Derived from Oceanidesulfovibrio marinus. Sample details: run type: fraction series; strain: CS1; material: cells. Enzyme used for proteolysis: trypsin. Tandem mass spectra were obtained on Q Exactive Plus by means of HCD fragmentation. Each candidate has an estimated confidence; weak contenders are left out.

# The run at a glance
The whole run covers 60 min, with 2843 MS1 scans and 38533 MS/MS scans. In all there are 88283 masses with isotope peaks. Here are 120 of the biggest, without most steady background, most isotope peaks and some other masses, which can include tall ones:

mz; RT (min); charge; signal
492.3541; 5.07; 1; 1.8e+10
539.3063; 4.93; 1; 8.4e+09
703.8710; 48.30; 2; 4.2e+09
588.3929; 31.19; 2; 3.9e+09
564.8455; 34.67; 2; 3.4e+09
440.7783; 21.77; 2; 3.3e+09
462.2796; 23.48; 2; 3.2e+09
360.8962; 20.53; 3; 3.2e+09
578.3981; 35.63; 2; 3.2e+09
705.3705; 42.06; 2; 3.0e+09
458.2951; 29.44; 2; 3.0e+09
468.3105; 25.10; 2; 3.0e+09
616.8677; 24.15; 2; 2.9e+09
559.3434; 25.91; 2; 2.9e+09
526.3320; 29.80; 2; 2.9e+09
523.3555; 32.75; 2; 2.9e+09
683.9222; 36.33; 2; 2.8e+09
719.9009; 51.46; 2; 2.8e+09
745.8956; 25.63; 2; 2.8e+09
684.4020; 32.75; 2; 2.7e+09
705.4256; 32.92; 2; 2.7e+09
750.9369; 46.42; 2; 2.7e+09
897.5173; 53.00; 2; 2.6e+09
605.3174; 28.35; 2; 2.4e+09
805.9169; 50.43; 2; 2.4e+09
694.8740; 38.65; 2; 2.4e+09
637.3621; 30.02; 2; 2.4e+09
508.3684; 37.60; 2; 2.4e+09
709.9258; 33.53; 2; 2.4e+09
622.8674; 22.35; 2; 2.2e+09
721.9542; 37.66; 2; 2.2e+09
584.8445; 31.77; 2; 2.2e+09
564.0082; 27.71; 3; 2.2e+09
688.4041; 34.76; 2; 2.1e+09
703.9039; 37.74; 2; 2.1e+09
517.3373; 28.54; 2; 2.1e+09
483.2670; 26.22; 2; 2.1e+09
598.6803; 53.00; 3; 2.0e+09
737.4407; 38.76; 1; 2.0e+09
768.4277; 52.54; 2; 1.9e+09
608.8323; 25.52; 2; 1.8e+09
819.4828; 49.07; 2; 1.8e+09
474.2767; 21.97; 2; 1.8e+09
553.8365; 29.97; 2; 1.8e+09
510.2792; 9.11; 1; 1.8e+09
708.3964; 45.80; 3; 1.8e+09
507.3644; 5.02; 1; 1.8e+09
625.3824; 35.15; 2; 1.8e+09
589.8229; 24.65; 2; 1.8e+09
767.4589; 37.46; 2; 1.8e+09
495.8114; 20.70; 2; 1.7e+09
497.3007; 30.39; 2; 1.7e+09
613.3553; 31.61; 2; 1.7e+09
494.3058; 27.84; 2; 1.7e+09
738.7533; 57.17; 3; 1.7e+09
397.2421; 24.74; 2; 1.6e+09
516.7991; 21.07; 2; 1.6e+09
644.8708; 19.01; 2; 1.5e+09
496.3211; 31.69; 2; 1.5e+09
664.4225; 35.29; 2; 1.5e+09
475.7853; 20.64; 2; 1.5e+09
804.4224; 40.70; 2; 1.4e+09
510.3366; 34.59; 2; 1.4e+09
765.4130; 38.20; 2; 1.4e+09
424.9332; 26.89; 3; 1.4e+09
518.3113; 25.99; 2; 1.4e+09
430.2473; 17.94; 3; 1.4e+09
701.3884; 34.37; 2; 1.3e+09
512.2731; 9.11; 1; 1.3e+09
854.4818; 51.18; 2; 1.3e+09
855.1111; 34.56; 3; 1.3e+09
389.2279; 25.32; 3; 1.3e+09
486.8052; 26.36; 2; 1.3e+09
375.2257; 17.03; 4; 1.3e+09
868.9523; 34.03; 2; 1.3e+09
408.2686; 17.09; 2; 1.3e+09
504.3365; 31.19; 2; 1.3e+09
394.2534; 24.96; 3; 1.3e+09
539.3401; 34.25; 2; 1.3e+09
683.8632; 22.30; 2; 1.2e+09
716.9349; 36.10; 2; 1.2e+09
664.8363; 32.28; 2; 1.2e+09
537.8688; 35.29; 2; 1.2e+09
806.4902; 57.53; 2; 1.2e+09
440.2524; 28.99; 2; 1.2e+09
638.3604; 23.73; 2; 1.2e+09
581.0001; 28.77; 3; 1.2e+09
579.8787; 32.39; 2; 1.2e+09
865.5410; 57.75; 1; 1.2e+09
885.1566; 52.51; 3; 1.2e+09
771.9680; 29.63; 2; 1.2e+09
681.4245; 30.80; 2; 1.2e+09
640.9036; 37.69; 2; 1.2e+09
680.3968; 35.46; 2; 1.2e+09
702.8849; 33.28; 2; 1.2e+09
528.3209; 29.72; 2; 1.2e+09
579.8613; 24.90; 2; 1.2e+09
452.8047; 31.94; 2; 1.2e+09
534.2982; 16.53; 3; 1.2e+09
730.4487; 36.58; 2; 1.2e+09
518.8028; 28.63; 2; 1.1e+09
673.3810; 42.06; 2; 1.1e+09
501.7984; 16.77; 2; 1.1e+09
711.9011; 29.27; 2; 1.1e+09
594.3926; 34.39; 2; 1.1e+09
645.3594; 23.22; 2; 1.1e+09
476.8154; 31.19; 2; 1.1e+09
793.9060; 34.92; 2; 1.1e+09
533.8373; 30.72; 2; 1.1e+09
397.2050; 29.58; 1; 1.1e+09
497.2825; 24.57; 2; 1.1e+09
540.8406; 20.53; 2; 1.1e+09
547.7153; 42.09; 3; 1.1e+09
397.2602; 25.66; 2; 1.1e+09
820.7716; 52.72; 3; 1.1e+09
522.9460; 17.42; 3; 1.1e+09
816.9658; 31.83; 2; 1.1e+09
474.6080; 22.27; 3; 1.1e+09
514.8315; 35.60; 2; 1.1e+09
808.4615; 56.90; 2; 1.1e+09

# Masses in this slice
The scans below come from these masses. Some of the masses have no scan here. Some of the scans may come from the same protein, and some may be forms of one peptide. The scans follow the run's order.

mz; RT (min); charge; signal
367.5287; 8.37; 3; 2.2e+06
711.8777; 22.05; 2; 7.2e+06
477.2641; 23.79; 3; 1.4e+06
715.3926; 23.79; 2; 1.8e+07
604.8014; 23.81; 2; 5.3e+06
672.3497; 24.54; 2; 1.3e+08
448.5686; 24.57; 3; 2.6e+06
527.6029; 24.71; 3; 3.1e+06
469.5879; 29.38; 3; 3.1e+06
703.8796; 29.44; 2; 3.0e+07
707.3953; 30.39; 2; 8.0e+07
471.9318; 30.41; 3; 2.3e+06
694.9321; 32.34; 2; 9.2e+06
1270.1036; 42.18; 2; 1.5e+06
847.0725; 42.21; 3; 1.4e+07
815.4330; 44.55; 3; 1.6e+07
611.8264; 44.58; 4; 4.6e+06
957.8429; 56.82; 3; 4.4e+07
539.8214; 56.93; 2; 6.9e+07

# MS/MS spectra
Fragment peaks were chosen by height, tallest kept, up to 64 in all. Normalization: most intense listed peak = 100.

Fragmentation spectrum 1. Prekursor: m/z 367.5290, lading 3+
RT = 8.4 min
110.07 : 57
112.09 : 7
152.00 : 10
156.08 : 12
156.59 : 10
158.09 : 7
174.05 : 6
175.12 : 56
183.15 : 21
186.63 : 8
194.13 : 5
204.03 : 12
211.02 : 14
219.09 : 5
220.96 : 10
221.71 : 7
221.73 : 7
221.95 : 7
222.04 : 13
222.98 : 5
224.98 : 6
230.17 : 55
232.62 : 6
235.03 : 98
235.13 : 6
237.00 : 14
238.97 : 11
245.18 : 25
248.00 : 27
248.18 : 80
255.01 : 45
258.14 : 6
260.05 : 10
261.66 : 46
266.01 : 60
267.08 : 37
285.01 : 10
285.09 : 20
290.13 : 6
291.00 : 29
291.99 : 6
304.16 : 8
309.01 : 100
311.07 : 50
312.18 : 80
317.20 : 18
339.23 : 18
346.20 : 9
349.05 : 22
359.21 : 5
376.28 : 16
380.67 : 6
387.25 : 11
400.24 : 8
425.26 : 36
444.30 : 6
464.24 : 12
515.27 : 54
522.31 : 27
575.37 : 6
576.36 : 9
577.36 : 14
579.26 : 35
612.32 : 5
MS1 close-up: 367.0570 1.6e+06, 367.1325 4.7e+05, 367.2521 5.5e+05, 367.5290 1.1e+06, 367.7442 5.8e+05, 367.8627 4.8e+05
Interpreted peaks:
* 175.12 = y(1)
* 312.18 = y(2)
* 156.59 = y(2)++
* 425.26 = y(3)
* 522.31 = y(4)
* 261.66 = y(4)++
* 317.20 = b(1)
* 464.24 = b(2)
* 579.26 = b(3)
* 158.09 = y(1)-NH3
* 400.24 = b(2)-CH4SO
* 515.27 = b(3)-CH4SO
* 612.32 = b(4)-CH4SO
* 346.20 = p-CH4SO+++
* 110.07 = imm(H)
* 112.09 = imm(R-NH3)
* 230.17 = tag ion
Ranking:
1. [+229.1629]-SM[+15.9949]DPIHR (99%)
From: 1,4-alpha-glucan branching enzyme GlgB (glgB, A0A6M4X8Z9)

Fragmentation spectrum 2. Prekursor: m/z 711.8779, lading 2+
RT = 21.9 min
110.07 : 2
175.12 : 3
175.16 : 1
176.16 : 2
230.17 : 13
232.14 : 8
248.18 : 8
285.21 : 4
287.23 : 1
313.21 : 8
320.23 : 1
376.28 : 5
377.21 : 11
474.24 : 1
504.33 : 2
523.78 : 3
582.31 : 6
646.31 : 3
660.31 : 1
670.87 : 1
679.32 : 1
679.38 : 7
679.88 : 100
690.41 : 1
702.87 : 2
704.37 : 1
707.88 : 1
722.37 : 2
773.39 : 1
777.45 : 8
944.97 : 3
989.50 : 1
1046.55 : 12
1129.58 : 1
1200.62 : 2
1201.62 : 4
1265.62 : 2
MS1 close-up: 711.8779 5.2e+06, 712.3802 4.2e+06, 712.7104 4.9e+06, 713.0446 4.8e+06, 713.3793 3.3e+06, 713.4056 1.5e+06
Interpreted peaks:
* 376.28 = y(1)
* 504.33 = y(2)
* 690.41 = y(3)
* 777.45 = y(4)
* 1046.55 = y(7)
* 523.78 = y(7)++
* 377.21 = b(1)
* 646.31 = b(4)
* 582.31 = b(4)-CH4SO
* 679.88 = p-CH4SO++
* 702.87 = p-H2O++
* 230.17 = tag ion
Ranking:
1. [+229.1629]-M[+15.9949]PGDSWQK[+229.1629] (99%)
From: 1,4-alpha-glucan branching enzyme GlgB (glgB, A0A6M4X8Z9)

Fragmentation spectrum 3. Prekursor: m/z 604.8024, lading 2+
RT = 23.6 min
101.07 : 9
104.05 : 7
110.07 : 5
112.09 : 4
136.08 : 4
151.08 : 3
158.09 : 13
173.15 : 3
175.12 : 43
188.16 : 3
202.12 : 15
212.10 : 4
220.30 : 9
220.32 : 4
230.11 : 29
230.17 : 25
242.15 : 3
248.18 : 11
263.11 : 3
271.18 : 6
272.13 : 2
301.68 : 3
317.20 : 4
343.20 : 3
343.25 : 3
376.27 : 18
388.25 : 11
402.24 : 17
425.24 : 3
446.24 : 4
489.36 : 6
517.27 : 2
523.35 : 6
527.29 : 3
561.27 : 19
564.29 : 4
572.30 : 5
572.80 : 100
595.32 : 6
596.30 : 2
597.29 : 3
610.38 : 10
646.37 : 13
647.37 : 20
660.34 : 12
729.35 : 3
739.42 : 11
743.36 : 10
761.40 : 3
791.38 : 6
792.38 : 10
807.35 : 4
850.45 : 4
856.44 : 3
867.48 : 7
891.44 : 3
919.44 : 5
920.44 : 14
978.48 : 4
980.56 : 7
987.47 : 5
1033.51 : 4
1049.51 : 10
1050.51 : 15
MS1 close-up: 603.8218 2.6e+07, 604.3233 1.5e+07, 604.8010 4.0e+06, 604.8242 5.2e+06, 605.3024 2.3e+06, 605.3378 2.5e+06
Interpreted peaks:
* 175.12 = y(1)
* 402.24 = y(3)
* 517.27 = y(4)
* 807.35 = b(4)
* 920.44 = b(5)
* 158.09 = y(1)-NH3
* 272.13 = y(2)-NH3
* 729.35 = y(6)-CH4SO
* 743.36 = b(4)-CH4SO
* 856.44 = b(5)-CH4SO
* 388.25 = a(1)
* 572.80 = p-CH4SO++
* 104.05 = imm(M)
* 112.09 = imm(R-NH3)
* 230.17 = tag ion
Ranking:
1. [+229.1629]-WM[+15.9949]EDLNR (98%)
From: 1,4-alpha-glucan branching enzyme GlgB (glgB, A0A6M4X8Z9)

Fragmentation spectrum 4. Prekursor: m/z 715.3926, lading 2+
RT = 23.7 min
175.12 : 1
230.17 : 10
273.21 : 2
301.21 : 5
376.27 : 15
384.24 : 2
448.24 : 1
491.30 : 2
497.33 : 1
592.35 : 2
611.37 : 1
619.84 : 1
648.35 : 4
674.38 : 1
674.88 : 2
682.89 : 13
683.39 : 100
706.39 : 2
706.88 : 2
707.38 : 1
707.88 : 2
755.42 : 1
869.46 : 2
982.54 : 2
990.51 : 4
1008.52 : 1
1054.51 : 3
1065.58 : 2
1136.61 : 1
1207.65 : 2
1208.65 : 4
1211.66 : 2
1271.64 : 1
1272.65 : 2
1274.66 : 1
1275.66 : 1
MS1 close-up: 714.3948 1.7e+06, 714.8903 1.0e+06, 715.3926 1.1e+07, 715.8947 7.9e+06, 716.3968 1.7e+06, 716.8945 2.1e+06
Interpreted peaks:
* 376.27 = y(1)
* 491.30 = y(2)
* 592.35 = y(3)
* 755.42 = y(4)
* 869.46 = y(5)
* 982.54 = y(6)
* 301.21 = b(1)
* 448.24 = b(2)
* 1054.51 = b(7)
* 1065.58 = y(7)-CH4SO
* 384.24 = b(2)-CH4SO
* 497.33 = b(3)-CH4SO
* 611.37 = b(4)-CH4SO
* 990.51 = b(7)-CH4SO
* 273.21 = a(1)
* 683.39 = p-CH4SO++
* 706.39 = p-H2O++
* 706.88 = p-NH3++
* 230.17 = tag ion
Ranking:
1. [+229.1629]-AM[+15.9949]LNYTDK[+229.1629] (99%)
From: 4-hydroxythreonine-4-phosphate dehydrogenase (E8L03_03245, A0ABX6NBN6)

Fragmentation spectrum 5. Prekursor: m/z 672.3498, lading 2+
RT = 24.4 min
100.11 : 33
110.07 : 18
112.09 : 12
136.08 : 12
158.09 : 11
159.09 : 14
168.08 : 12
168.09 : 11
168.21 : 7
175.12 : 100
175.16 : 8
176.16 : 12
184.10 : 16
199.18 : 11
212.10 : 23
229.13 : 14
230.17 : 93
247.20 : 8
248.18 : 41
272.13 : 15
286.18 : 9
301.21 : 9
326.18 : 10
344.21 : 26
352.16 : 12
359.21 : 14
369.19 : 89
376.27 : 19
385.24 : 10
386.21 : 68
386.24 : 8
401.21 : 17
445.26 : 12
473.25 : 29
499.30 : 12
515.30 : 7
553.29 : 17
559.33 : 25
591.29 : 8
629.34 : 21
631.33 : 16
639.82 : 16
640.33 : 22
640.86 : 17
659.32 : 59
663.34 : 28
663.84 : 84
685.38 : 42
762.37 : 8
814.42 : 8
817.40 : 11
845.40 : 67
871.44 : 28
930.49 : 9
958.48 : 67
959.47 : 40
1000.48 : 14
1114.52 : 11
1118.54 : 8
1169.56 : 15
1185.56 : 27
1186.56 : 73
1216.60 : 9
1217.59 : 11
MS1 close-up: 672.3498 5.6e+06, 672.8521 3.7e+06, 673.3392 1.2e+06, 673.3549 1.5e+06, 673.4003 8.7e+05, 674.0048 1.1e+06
Interpreted peaks:
* 175.12 = y(1)
* 386.21 = y(3)
* 499.30 = y(4)
* 685.38 = y(5)
* 814.42 = y(6)
* 871.44 = y(7)
* 1000.48 = y(8)
* 344.21 = b(1)
* 473.25 = b(2)
* 659.32 = b(4)
* 845.40 = b(5)
* 958.48 = b(6)
* 158.09 = y(1)-NH3
* 272.13 = y(2)-NH3
* 369.19 = y(3)-NH3
* 445.26 = a(2)
* 817.40 = a(5)
* 930.49 = a(6)
* 663.34 = p-H2O++
* 663.84 = p-NH3++
* 212.10 = internal PN
* 112.09 = imm(R-NH3)
* 159.09 = imm(W)
* 230.17 = tag ion
Ranking:
1. [+229.1629]-NEGEWIPNR (99%)
From: 1,4-alpha-glucan branching enzyme GlgB (glgB, A0A6M4X8Z9)

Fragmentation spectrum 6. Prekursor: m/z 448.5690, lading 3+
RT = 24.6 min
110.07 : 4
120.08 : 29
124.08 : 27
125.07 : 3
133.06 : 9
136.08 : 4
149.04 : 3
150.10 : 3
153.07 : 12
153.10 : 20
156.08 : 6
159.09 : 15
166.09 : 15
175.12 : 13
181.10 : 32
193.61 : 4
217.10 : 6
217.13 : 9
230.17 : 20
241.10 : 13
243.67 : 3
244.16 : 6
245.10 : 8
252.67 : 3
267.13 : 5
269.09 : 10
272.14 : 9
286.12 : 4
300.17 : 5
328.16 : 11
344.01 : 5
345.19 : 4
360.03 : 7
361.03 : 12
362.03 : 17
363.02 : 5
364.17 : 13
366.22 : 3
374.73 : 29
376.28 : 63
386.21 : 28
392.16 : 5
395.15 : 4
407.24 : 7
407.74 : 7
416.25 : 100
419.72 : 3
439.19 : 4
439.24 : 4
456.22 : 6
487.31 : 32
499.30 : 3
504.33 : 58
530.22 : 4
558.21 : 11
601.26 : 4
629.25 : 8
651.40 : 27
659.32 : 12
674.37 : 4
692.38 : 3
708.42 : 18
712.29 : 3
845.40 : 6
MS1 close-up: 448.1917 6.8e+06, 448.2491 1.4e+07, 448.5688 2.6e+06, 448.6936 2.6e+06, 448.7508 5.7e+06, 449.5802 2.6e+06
Same neutral mass as scan 5, in a different charge state and at about the same time. The peaks in common include scan 5's b(4), b(5), y(1), y(3) and y(4).
Interpreted peaks:
* 175.12 = y(1)
* 386.21 = y(3)
* 193.61 = y(3)++
* 499.30 = y(4)
* 659.32 = b(4)
* 845.40 = b(5)
* 456.22 = b(2)-NH3
* 159.09 = imm(W)
* 230.17 = tag ion
Ranking:
1. [+229.1629]-NEGEWIPNR (90%)
From: 1,4-alpha-glucan branching enzyme GlgB (glgB, A0A6M4X8Z9)

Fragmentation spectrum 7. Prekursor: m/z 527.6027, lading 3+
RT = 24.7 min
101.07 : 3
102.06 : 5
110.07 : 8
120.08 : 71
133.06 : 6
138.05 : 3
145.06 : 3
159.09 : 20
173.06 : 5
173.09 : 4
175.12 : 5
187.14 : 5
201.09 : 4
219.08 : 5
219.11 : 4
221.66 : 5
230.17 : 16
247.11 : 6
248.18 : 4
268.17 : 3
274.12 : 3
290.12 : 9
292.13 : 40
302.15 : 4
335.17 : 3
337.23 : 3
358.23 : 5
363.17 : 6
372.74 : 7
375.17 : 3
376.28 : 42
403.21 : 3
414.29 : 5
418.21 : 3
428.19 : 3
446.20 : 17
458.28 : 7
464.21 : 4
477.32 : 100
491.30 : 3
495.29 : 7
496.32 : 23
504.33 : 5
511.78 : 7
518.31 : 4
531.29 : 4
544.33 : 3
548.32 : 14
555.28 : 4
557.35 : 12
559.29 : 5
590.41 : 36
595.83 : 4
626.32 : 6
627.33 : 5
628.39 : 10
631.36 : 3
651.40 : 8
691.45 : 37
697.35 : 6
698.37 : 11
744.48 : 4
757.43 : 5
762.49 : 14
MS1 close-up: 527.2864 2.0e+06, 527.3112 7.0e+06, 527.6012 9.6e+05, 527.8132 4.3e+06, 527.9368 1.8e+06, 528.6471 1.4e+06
Interpreted peaks:
* 175.12 = y(1)
* 555.28 = y(4)
* 626.32 = y(5)
* 697.35 = y(6)
* 358.23 = b(1)
* 627.33 = b(4)
* 698.37 = b(5)
* 101.07 = imm(Q)
* 110.07 = imm(H)
* 159.09 = imm(W)
* 230.17 = tag ion
Ranking:
1. [+229.1629]-QPDGAWAAGHWR (90%)
From: YXWGXW repeat-containing protein (DQK91_19995, A0A6P1ZC39)

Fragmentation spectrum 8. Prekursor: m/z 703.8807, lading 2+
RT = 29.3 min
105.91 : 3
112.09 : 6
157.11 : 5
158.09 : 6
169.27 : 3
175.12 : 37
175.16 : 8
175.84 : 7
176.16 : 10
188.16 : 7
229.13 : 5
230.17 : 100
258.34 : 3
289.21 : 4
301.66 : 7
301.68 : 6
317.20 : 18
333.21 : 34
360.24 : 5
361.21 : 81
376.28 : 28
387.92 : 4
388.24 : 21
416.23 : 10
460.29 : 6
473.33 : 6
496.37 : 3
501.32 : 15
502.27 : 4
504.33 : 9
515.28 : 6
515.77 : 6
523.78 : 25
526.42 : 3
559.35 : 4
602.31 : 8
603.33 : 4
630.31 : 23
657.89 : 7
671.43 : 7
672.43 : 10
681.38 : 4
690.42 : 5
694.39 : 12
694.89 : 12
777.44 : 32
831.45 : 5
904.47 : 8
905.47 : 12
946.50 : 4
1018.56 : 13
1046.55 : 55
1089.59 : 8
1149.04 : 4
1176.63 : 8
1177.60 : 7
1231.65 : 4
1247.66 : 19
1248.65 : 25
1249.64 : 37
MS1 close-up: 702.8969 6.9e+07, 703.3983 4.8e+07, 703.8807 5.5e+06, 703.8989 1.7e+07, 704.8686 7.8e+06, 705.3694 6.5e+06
Compared with scan 2, the neutral mass is about 15.99 Da lighter. Shared peaks include that scan's y(1), y(2), y(3), y(4), y(7) and y(7)++. Moved by the same mass: that scan's b(1) to 361.21, b(4) to 630.31.
Interpreted peaks:
* 376.28 = y(1)
* 504.33 = y(2)
* 690.42 = y(3)
* 777.44 = y(4)
* 1046.55 = y(7)
* 523.78 = y(7)++
* 361.21 = b(1)
* 515.28 = b(3)
* 630.31 = b(4)
* 333.21 = a(1)
* 602.31 = a(4)
* 230.17 = tag ion
Ranking:
1. [+229.1629]-MPGDSWQK[+229.1629] (98%)
From: 1,4-alpha-glucan branching enzyme GlgB (glgB, A0A6M4X8Z9)
Looks chimeric with: [+229.1629]-SAIGLC[+57.0215]NTIAR (2+, m/z 702.90): y(1) 175.12, b(2) 388.24, y(4) 460.29, b(3) 501.32, b(5) 671.43, b(6) 831.45, y(8) 904.47

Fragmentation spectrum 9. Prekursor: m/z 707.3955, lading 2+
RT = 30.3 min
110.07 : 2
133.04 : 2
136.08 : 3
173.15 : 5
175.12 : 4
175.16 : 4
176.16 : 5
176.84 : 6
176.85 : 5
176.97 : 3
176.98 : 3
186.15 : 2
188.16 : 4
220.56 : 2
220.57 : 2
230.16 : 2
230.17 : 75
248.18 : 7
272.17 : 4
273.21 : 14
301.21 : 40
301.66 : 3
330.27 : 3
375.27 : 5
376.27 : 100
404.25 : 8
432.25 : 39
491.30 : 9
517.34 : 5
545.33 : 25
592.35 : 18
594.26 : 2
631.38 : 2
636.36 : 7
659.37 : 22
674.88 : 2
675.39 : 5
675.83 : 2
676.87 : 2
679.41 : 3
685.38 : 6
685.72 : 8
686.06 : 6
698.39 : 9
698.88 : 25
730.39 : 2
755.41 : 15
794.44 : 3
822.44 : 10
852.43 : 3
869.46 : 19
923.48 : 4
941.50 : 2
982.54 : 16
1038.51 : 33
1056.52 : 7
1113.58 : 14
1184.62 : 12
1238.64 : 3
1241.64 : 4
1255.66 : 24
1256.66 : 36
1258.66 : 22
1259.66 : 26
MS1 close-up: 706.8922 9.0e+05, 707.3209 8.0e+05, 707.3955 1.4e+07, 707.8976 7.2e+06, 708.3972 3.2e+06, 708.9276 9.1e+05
Relative to scan 4, the neutral mass is about 15.99 Da lighter. Shared peaks include scan 4's b(1), y(1), y(2), y(3), y(4), y(5) and y(6). Shifted by that mass: scan 4's b(2) to 432.25, b(7) to 1038.51.
Interpreted peaks:
* 376.27 = y(1)
* 491.30 = y(2)
* 592.35 = y(3)
* 755.41 = y(4)
* 869.46 = y(5)
* 982.54 = y(6)
* 1113.58 = y(7)
* 301.21 = b(1)
* 432.25 = b(2)
* 545.33 = b(3)
* 659.37 = b(4)
* 822.44 = b(5)
* 923.48 = b(6)
* 1038.51 = b(7)
* 852.43 = y(5)-NH3
* 273.21 = a(1)
* 404.25 = a(2)
* 517.34 = a(3)
* 631.38 = a(4)
* 794.44 = a(5)
* 698.39 = p-H2O++
* 698.88 = p-NH3++
* 136.08 = imm(Y)
* 230.17 = tag ion
Ranking:
1. [+229.1629]-AMLNYTDK[+229.1629] (99%)
From: 4-hydroxythreonine-4-phosphate dehydrogenase (E8L03_03245, A0ABX6NBN6)

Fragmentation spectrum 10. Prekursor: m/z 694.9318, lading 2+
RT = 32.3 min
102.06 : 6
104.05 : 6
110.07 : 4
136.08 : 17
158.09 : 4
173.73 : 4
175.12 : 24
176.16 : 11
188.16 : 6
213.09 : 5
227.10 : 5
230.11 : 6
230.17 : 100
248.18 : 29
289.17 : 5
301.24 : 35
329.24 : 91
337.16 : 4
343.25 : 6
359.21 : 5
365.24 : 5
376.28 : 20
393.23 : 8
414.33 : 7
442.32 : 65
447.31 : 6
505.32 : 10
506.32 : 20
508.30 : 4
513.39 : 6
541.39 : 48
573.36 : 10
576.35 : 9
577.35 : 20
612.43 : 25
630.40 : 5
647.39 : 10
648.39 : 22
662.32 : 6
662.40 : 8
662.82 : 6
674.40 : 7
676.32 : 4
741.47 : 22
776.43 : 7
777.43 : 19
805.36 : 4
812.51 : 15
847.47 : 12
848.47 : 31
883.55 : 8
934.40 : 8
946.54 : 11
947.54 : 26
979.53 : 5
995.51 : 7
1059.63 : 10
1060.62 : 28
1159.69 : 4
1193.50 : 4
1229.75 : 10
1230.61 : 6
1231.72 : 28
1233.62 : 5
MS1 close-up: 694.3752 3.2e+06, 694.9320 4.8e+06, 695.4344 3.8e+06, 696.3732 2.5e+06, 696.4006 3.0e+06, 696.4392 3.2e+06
Interpreted peaks:
* 376.28 = y(1)
* 577.35 = y(4)
* 777.43 = y(6)
* 947.54 = y(8)
* 1060.62 = y(9)
* 329.24 = b(1)
* 442.32 = b(2)
* 612.43 = b(4)
* 812.51 = b(6)
* 301.24 = a(1)
* 414.33 = a(2)
* 230.17 = tag ion
Ranking:
1. [+229.1629]-VIIGP[+15.9949]SGSGK[+229.1629] (50%)
From: Peptide ABC transporter ATP-binding protein (DQK91_17570, A0A6P1ZFU4), if the peptide is right

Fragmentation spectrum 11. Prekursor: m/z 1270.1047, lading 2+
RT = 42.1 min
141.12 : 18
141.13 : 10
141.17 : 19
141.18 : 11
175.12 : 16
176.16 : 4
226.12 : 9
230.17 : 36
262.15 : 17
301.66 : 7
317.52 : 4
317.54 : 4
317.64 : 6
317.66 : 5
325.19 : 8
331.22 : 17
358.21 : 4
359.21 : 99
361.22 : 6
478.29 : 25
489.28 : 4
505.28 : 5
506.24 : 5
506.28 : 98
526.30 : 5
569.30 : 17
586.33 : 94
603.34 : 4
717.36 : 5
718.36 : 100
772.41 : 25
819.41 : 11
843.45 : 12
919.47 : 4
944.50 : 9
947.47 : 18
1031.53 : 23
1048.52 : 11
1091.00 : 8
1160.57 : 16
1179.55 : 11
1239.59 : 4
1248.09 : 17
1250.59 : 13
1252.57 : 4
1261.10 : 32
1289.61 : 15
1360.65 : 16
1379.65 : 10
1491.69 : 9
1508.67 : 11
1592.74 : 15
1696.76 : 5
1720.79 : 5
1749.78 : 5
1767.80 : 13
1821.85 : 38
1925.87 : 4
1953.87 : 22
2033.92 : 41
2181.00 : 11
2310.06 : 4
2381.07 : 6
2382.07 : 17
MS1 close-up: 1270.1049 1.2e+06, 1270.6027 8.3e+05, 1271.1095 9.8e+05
Interpreted peaks:
* 175.12 = y(1)
* 262.15 = y(2)
* 361.22 = y(3)
* 489.28 = y(4)
* 586.33 = y(5)
* 772.41 = y(6)
* 843.45 = y(7)
* 944.50 = y(8)
* 1031.53 = y(9)
* 1160.57 = y(10)
* 1289.61 = y(11)
* 1360.65 = y(12)
* 1491.69 = y(13)
* 1592.74 = y(14)
* 1720.79 = y(15)
* 1821.85 = y(16)
* 2033.92 = y(18)
* 2181.00 = y(19)
* 1091.00 = y(19)++
* 359.21 = b(1)
* 506.28 = b(2)
* 603.34 = b(3)
* 718.36 = b(4)
* 819.41 = b(5)
* 947.47 = b(6)
* 1048.52 = b(7)
* 1179.55 = b(8)
* 1250.59 = b(9)
* 1379.65 = b(10)
* 1508.67 = b(11)
* 1696.76 = b(13)
* 1767.80 = b(14)
* 1953.87 = b(15)
* 569.30 = y(5)-NH3
* 1749.78 = b(14)-H2O
* 331.22 = a(1)
* 478.29 = a(2)
* 919.47 = a(6)
* 1925.87 = a(15)
* 1261.10 = p-H2O++
* 226.12 = internal PQ
* 325.19 = internal PQV
* 230.17 = tag ion
Ranking:
1. [+229.1629]-EFPDTQTMAEESTAWPQVSR (99%)
From: 1,4-alpha-glucan branching enzyme GlgB (glgB, A0A6M4X8Z9)

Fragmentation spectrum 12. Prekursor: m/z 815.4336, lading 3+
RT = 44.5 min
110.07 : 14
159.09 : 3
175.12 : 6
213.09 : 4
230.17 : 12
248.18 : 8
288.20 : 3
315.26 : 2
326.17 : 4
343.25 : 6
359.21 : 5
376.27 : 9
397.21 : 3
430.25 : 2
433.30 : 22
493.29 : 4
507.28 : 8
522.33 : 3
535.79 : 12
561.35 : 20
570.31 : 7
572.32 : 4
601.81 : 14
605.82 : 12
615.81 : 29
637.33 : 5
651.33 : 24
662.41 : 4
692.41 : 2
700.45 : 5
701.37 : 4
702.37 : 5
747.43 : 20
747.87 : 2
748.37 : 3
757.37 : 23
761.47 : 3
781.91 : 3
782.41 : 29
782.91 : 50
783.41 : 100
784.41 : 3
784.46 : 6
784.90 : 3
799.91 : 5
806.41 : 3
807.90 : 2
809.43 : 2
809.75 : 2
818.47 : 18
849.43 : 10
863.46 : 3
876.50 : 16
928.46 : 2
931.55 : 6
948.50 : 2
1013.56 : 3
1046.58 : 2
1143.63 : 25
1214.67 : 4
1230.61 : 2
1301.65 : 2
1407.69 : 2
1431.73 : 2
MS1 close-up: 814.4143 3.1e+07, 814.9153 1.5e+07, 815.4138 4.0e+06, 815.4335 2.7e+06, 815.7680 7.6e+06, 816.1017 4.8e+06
Interpreted peaks:
* 376.27 = y(1)
* 433.30 = y(2)
* 747.43 = y(4)
* 818.47 = y(5)
* 931.55 = y(6)
* 1046.58 = y(7)
* 1143.63 = y(8)
* 572.32 = y(8)++
* 1214.67 = y(9)
* 1431.73 = y(11)
* 784.90 = y(12)++
* 343.25 = b(1)
* 561.35 = b(3)
* 662.41 = b(4)
* 761.47 = b(5)
* 876.50 = b(6)
* 1013.56 = b(7)
* 507.28 = b(7)++
* 535.79 = b(8)++
* 1230.61 = b(9)
* 615.81 = b(9)++
* 1301.65 = b(10)
* 651.33 = b(10)++
* 757.37 = b(12)++
* 849.43 = b(14)++
* 315.26 = a(1)
* 809.43 = p-H2O+++
* 809.75 = p-NH3+++
* 213.09 = internal PD
* 326.17 = internal PDI
* 397.21 = internal APDI
* 110.07 = imm(H)
* 159.09 = imm(W)
* 230.17 = tag ion
Ranking:
1. [+229.1629]-IFATVDHGC[+57.0215]APDIAWQGK[+229.1629] (99%)
From: 4-hydroxythreonine-4-phosphate dehydrogenase (E8L03_03245, A0ABX6NBN6)

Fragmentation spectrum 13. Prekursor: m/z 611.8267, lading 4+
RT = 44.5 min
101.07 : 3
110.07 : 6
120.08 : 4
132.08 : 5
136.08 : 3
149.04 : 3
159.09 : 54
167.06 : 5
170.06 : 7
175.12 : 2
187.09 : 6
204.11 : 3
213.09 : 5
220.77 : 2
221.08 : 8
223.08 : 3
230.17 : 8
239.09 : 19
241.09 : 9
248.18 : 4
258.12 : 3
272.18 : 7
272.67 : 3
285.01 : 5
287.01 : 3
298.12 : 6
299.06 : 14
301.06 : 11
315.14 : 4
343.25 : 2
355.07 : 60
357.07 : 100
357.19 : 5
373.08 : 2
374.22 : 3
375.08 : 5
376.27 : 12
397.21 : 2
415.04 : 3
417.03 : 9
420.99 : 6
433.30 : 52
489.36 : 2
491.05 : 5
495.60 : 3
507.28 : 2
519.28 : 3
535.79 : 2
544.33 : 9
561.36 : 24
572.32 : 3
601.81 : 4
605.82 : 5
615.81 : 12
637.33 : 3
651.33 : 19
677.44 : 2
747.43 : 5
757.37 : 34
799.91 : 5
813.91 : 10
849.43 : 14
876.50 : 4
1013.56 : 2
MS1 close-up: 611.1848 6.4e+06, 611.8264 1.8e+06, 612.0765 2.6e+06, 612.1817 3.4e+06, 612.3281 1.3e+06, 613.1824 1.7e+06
The same neutral mass as scan 12, in a different charge state and at about the same time. Recurring here: that scan's b(9)++, b(10)++, b(12)++, b(14)++, y(1), y(2), y(4) and y(8)++.
Interpreted peaks:
* 376.27 = y(1)
* 433.30 = y(2)
* 747.43 = y(4)
* 374.22 = y(4)++
* 572.32 = y(8)++
* 343.25 = b(1)
* 561.36 = b(3)
* 876.50 = b(6)
* 1013.56 = b(7)
* 507.28 = b(7)++
* 535.79 = b(8)++
* 615.81 = b(9)++
* 651.33 = b(10)++
* 757.37 = b(12)++
* 813.91 = b(13)++
* 849.43 = b(14)++
* 544.33 = y(3)-NH3
* 272.67 = y(3)-NH3++
* 213.09 = internal PD
* 258.12 = internal AW
* 315.14 = internal WQ
* 397.21 = internal APDI
* 101.07 = imm(Q)
* 110.07 = imm(H)
* 120.08 = imm(F)
* 159.09 = imm(W)
* 230.17 = tag ion
Ranking:
1. [+229.1629]-IFATVDHGC[+57.0215]APDIAWQGK[+229.1629] (99%)
From: 4-hydroxythreonine-4-phosphate dehydrogenase (E8L03_03245, A0ABX6NBN6)

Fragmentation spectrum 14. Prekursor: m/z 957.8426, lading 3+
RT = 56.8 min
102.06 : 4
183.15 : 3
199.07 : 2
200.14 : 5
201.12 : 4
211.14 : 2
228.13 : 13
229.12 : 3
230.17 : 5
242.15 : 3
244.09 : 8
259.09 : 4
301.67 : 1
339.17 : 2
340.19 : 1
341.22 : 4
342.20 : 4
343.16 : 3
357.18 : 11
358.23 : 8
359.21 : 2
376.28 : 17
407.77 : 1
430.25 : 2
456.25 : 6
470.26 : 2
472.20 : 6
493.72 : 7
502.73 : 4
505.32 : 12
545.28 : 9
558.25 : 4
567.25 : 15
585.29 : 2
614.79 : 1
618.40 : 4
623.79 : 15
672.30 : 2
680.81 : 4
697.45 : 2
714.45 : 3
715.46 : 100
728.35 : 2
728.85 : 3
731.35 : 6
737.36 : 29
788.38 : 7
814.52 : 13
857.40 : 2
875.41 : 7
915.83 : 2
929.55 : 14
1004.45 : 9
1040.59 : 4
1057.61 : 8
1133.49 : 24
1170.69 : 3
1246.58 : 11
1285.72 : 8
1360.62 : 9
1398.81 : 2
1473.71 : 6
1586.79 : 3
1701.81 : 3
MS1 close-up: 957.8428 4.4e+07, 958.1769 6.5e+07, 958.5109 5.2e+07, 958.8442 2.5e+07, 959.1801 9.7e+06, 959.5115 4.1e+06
Interpreted peaks:
* 376.28 = y(1)
* 505.32 = y(2)
* 618.40 = y(3)
* 715.46 = y(4)
* 358.23 = y(4)++
* 814.52 = y(5)
* 407.77 = y(5)++
* 929.55 = y(6)
* 1057.61 = y(7)
* 1170.69 = y(8)
* 1285.72 = y(9)
* 1398.81 = y(10)
* 359.21 = b(1)
* 430.25 = b(2)
* 545.28 = b(3)
* 731.35 = b(4)
* 788.38 = b(5)
* 875.41 = b(6)
* 1004.45 = b(7)
* 1133.49 = b(8)
* 1246.58 = b(9)
* 1360.62 = b(10)
* 1473.71 = b(11)
* 1586.79 = b(12)
* 1701.81 = b(13)
* 697.45 = y(4)-H2O
* 1040.59 = y(7)-NH3
* 857.40 = b(6)-H2O
* 183.15 = internal PL-CO
* 200.14 = internal IN-CO
* 201.12 = internal ID-CO
* 211.14 = internal PL
* 228.13 = internal IN
* 229.12 = internal ID
* 242.15 = internal LQ
* 244.09 = internal QD
* 259.09 = internal EE
* 339.17 = internal EIN-H2O
* 340.19 = internal PLE
* 341.22 = internal INL
* 342.20 = internal LID
* 343.16 = internal QDV
* 357.18 = internal EIN
* 456.25 = internal NLID
* 470.26 = internal EINL
* 472.20 = internal DLQD
* 102.06 = imm(E)
* 230.17 = tag ion
Ranking:
1. [+229.1629]-EADWGSEEINLIDLQDVPLEK[+229.1629] (99%)
From: 4-hydroxythreonine-4-phosphate dehydrogenase (E8L03_03245, A0ABX6NBN6)

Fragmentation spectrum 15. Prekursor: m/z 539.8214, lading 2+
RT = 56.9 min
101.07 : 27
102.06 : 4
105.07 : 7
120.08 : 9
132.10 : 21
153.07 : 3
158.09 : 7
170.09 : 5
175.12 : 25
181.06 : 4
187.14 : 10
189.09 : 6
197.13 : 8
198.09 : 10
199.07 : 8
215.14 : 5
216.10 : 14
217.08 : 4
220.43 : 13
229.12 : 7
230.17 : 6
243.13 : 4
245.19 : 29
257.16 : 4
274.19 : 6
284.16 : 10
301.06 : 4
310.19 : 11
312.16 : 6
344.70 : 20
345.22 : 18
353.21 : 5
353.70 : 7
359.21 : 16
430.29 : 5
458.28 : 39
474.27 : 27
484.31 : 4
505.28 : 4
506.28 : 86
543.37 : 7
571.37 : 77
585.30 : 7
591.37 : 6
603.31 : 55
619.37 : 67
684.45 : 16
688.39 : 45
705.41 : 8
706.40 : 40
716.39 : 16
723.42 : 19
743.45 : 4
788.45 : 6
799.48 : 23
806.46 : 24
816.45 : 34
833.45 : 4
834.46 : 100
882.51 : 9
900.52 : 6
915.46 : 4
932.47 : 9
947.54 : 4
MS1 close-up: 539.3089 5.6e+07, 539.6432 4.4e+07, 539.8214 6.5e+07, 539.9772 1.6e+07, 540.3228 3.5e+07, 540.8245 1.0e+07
Interpreted peaks:
* 132.10 = y(1)
* 245.19 = y(2)
* 359.21 = b(1)
* 506.28 = b(2)
* 619.37 = b(3)
* 706.40 = b(4)
* 834.46 = b(5)
* 947.54 = b(6)
* 688.39 = b(4)-H2O
* 816.45 = b(5)-H2O
* 591.37 = a(3)
* 806.46 = a(5)
* 198.09 = internal SQ-H2O
* 216.10 = internal SQ
* 101.07 = imm(Q)
* 102.06 = imm(E)
* 120.08 = imm(F)
* 230.17 = tag ion
Ranking:
1. [+229.1629]-EFLSQIL (99%)
From: Peptide ABC transporter ATP-binding protein (DQK91_17570, A0A6P1ZFU4)

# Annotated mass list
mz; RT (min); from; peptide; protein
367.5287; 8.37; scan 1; [+229.1629]-SM[+15.9949]DPIHR; glgB
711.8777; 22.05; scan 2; [+229.1629]-M[+15.9949]PGDSWQK[+229.1629]; glgB
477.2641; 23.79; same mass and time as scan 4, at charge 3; [+229.1629]-AM[+15.9949]LNYTDK[+229.1629]; 4-hydroxythreonine-4-phosphate dehydrogenase (A0ABX6NBN6)
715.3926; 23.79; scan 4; [+229.1629]-AM[+15.9949]LNYTDK[+229.1629]; 4-hydroxythreonine-4-phosphate dehydrogenase (A0ABX6NBN6)
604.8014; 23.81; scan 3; [+229.1629]-WM[+15.9949]EDLNR; glgB
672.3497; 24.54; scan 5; [+229.1629]-NEGEWIPNR; glgB
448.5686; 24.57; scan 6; [+229.1629]-NEGEWIPNR; glgB
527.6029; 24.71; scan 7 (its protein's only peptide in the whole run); [+229.1629]-QPDGAWAAGHWR; YXWGXW repeat-containing protein (A0A6P1ZC39) (rests on one peptide)
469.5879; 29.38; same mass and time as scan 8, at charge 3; [+229.1629]-MPGDSWQK[+229.1629]; glgB
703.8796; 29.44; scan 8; [+229.1629]-MPGDSWQK[+229.1629]; glgB
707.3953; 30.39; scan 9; [+229.1629]-AMLNYTDK[+229.1629]; 4-hydroxythreonine-4-phosphate dehydrogenase (A0ABX6NBN6)
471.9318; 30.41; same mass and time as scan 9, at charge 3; [+229.1629]-AMLNYTDK[+229.1629]; 4-hydroxythreonine-4-phosphate dehydrogenase (A0ABX6NBN6)
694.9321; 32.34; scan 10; [+229.1629]-VIIGP[+15.9949]SGSGK[+229.1629] (uncertain); Peptide ABC transporter ATP-binding protein (A0A6P1ZFU4), if the peptide is right
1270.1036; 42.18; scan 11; [+229.1629]-EFPDTQTMAEESTAWPQVSR; glgB
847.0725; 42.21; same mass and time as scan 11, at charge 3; [+229.1629]-EFPDTQTMAEESTAWPQVSR; glgB
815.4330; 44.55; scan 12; [+229.1629]-IFATVDHGC[+57.0215]APDIAWQGK[+229.1629]; 4-hydroxythreonine-4-phosphate dehydrogenase (A0ABX6NBN6)
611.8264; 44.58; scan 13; [+229.1629]-IFATVDHGC[+57.0215]APDIAWQGK[+229.1629]; 4-hydroxythreonine-4-phosphate dehydrogenase (A0ABX6NBN6)
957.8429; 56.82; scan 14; [+229.1629]-EADWGSEEINLIDLQDVPLEK[+229.1629]; 4-hydroxythreonine-4-phosphate dehydrogenase (A0ABX6NBN6)
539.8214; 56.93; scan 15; [+229.1629]-EFLSQIL; Peptide ABC transporter ATP-binding protein (A0A6P1ZFU4)

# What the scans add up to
- Scans 1, 2, 3, 5, 6, 8 and 11: 5 peptides of 1,4-alpha-glucan branching enzyme GlgB (glgB, A0A6M4X8Z9). These scans cover residues 331-339, 362-381, 407-413, 452-459 and 513-519 of its 637 residues.
- Scans 4, 9, 12, 13 and 14: 3 peptides of 4-hydroxythreonine-4-phosphate dehydrogenase (E8L03_03245, A0ABX6NBN6). These scans cover residues 67-87, 100-107 and 295-312 of its 335 residues.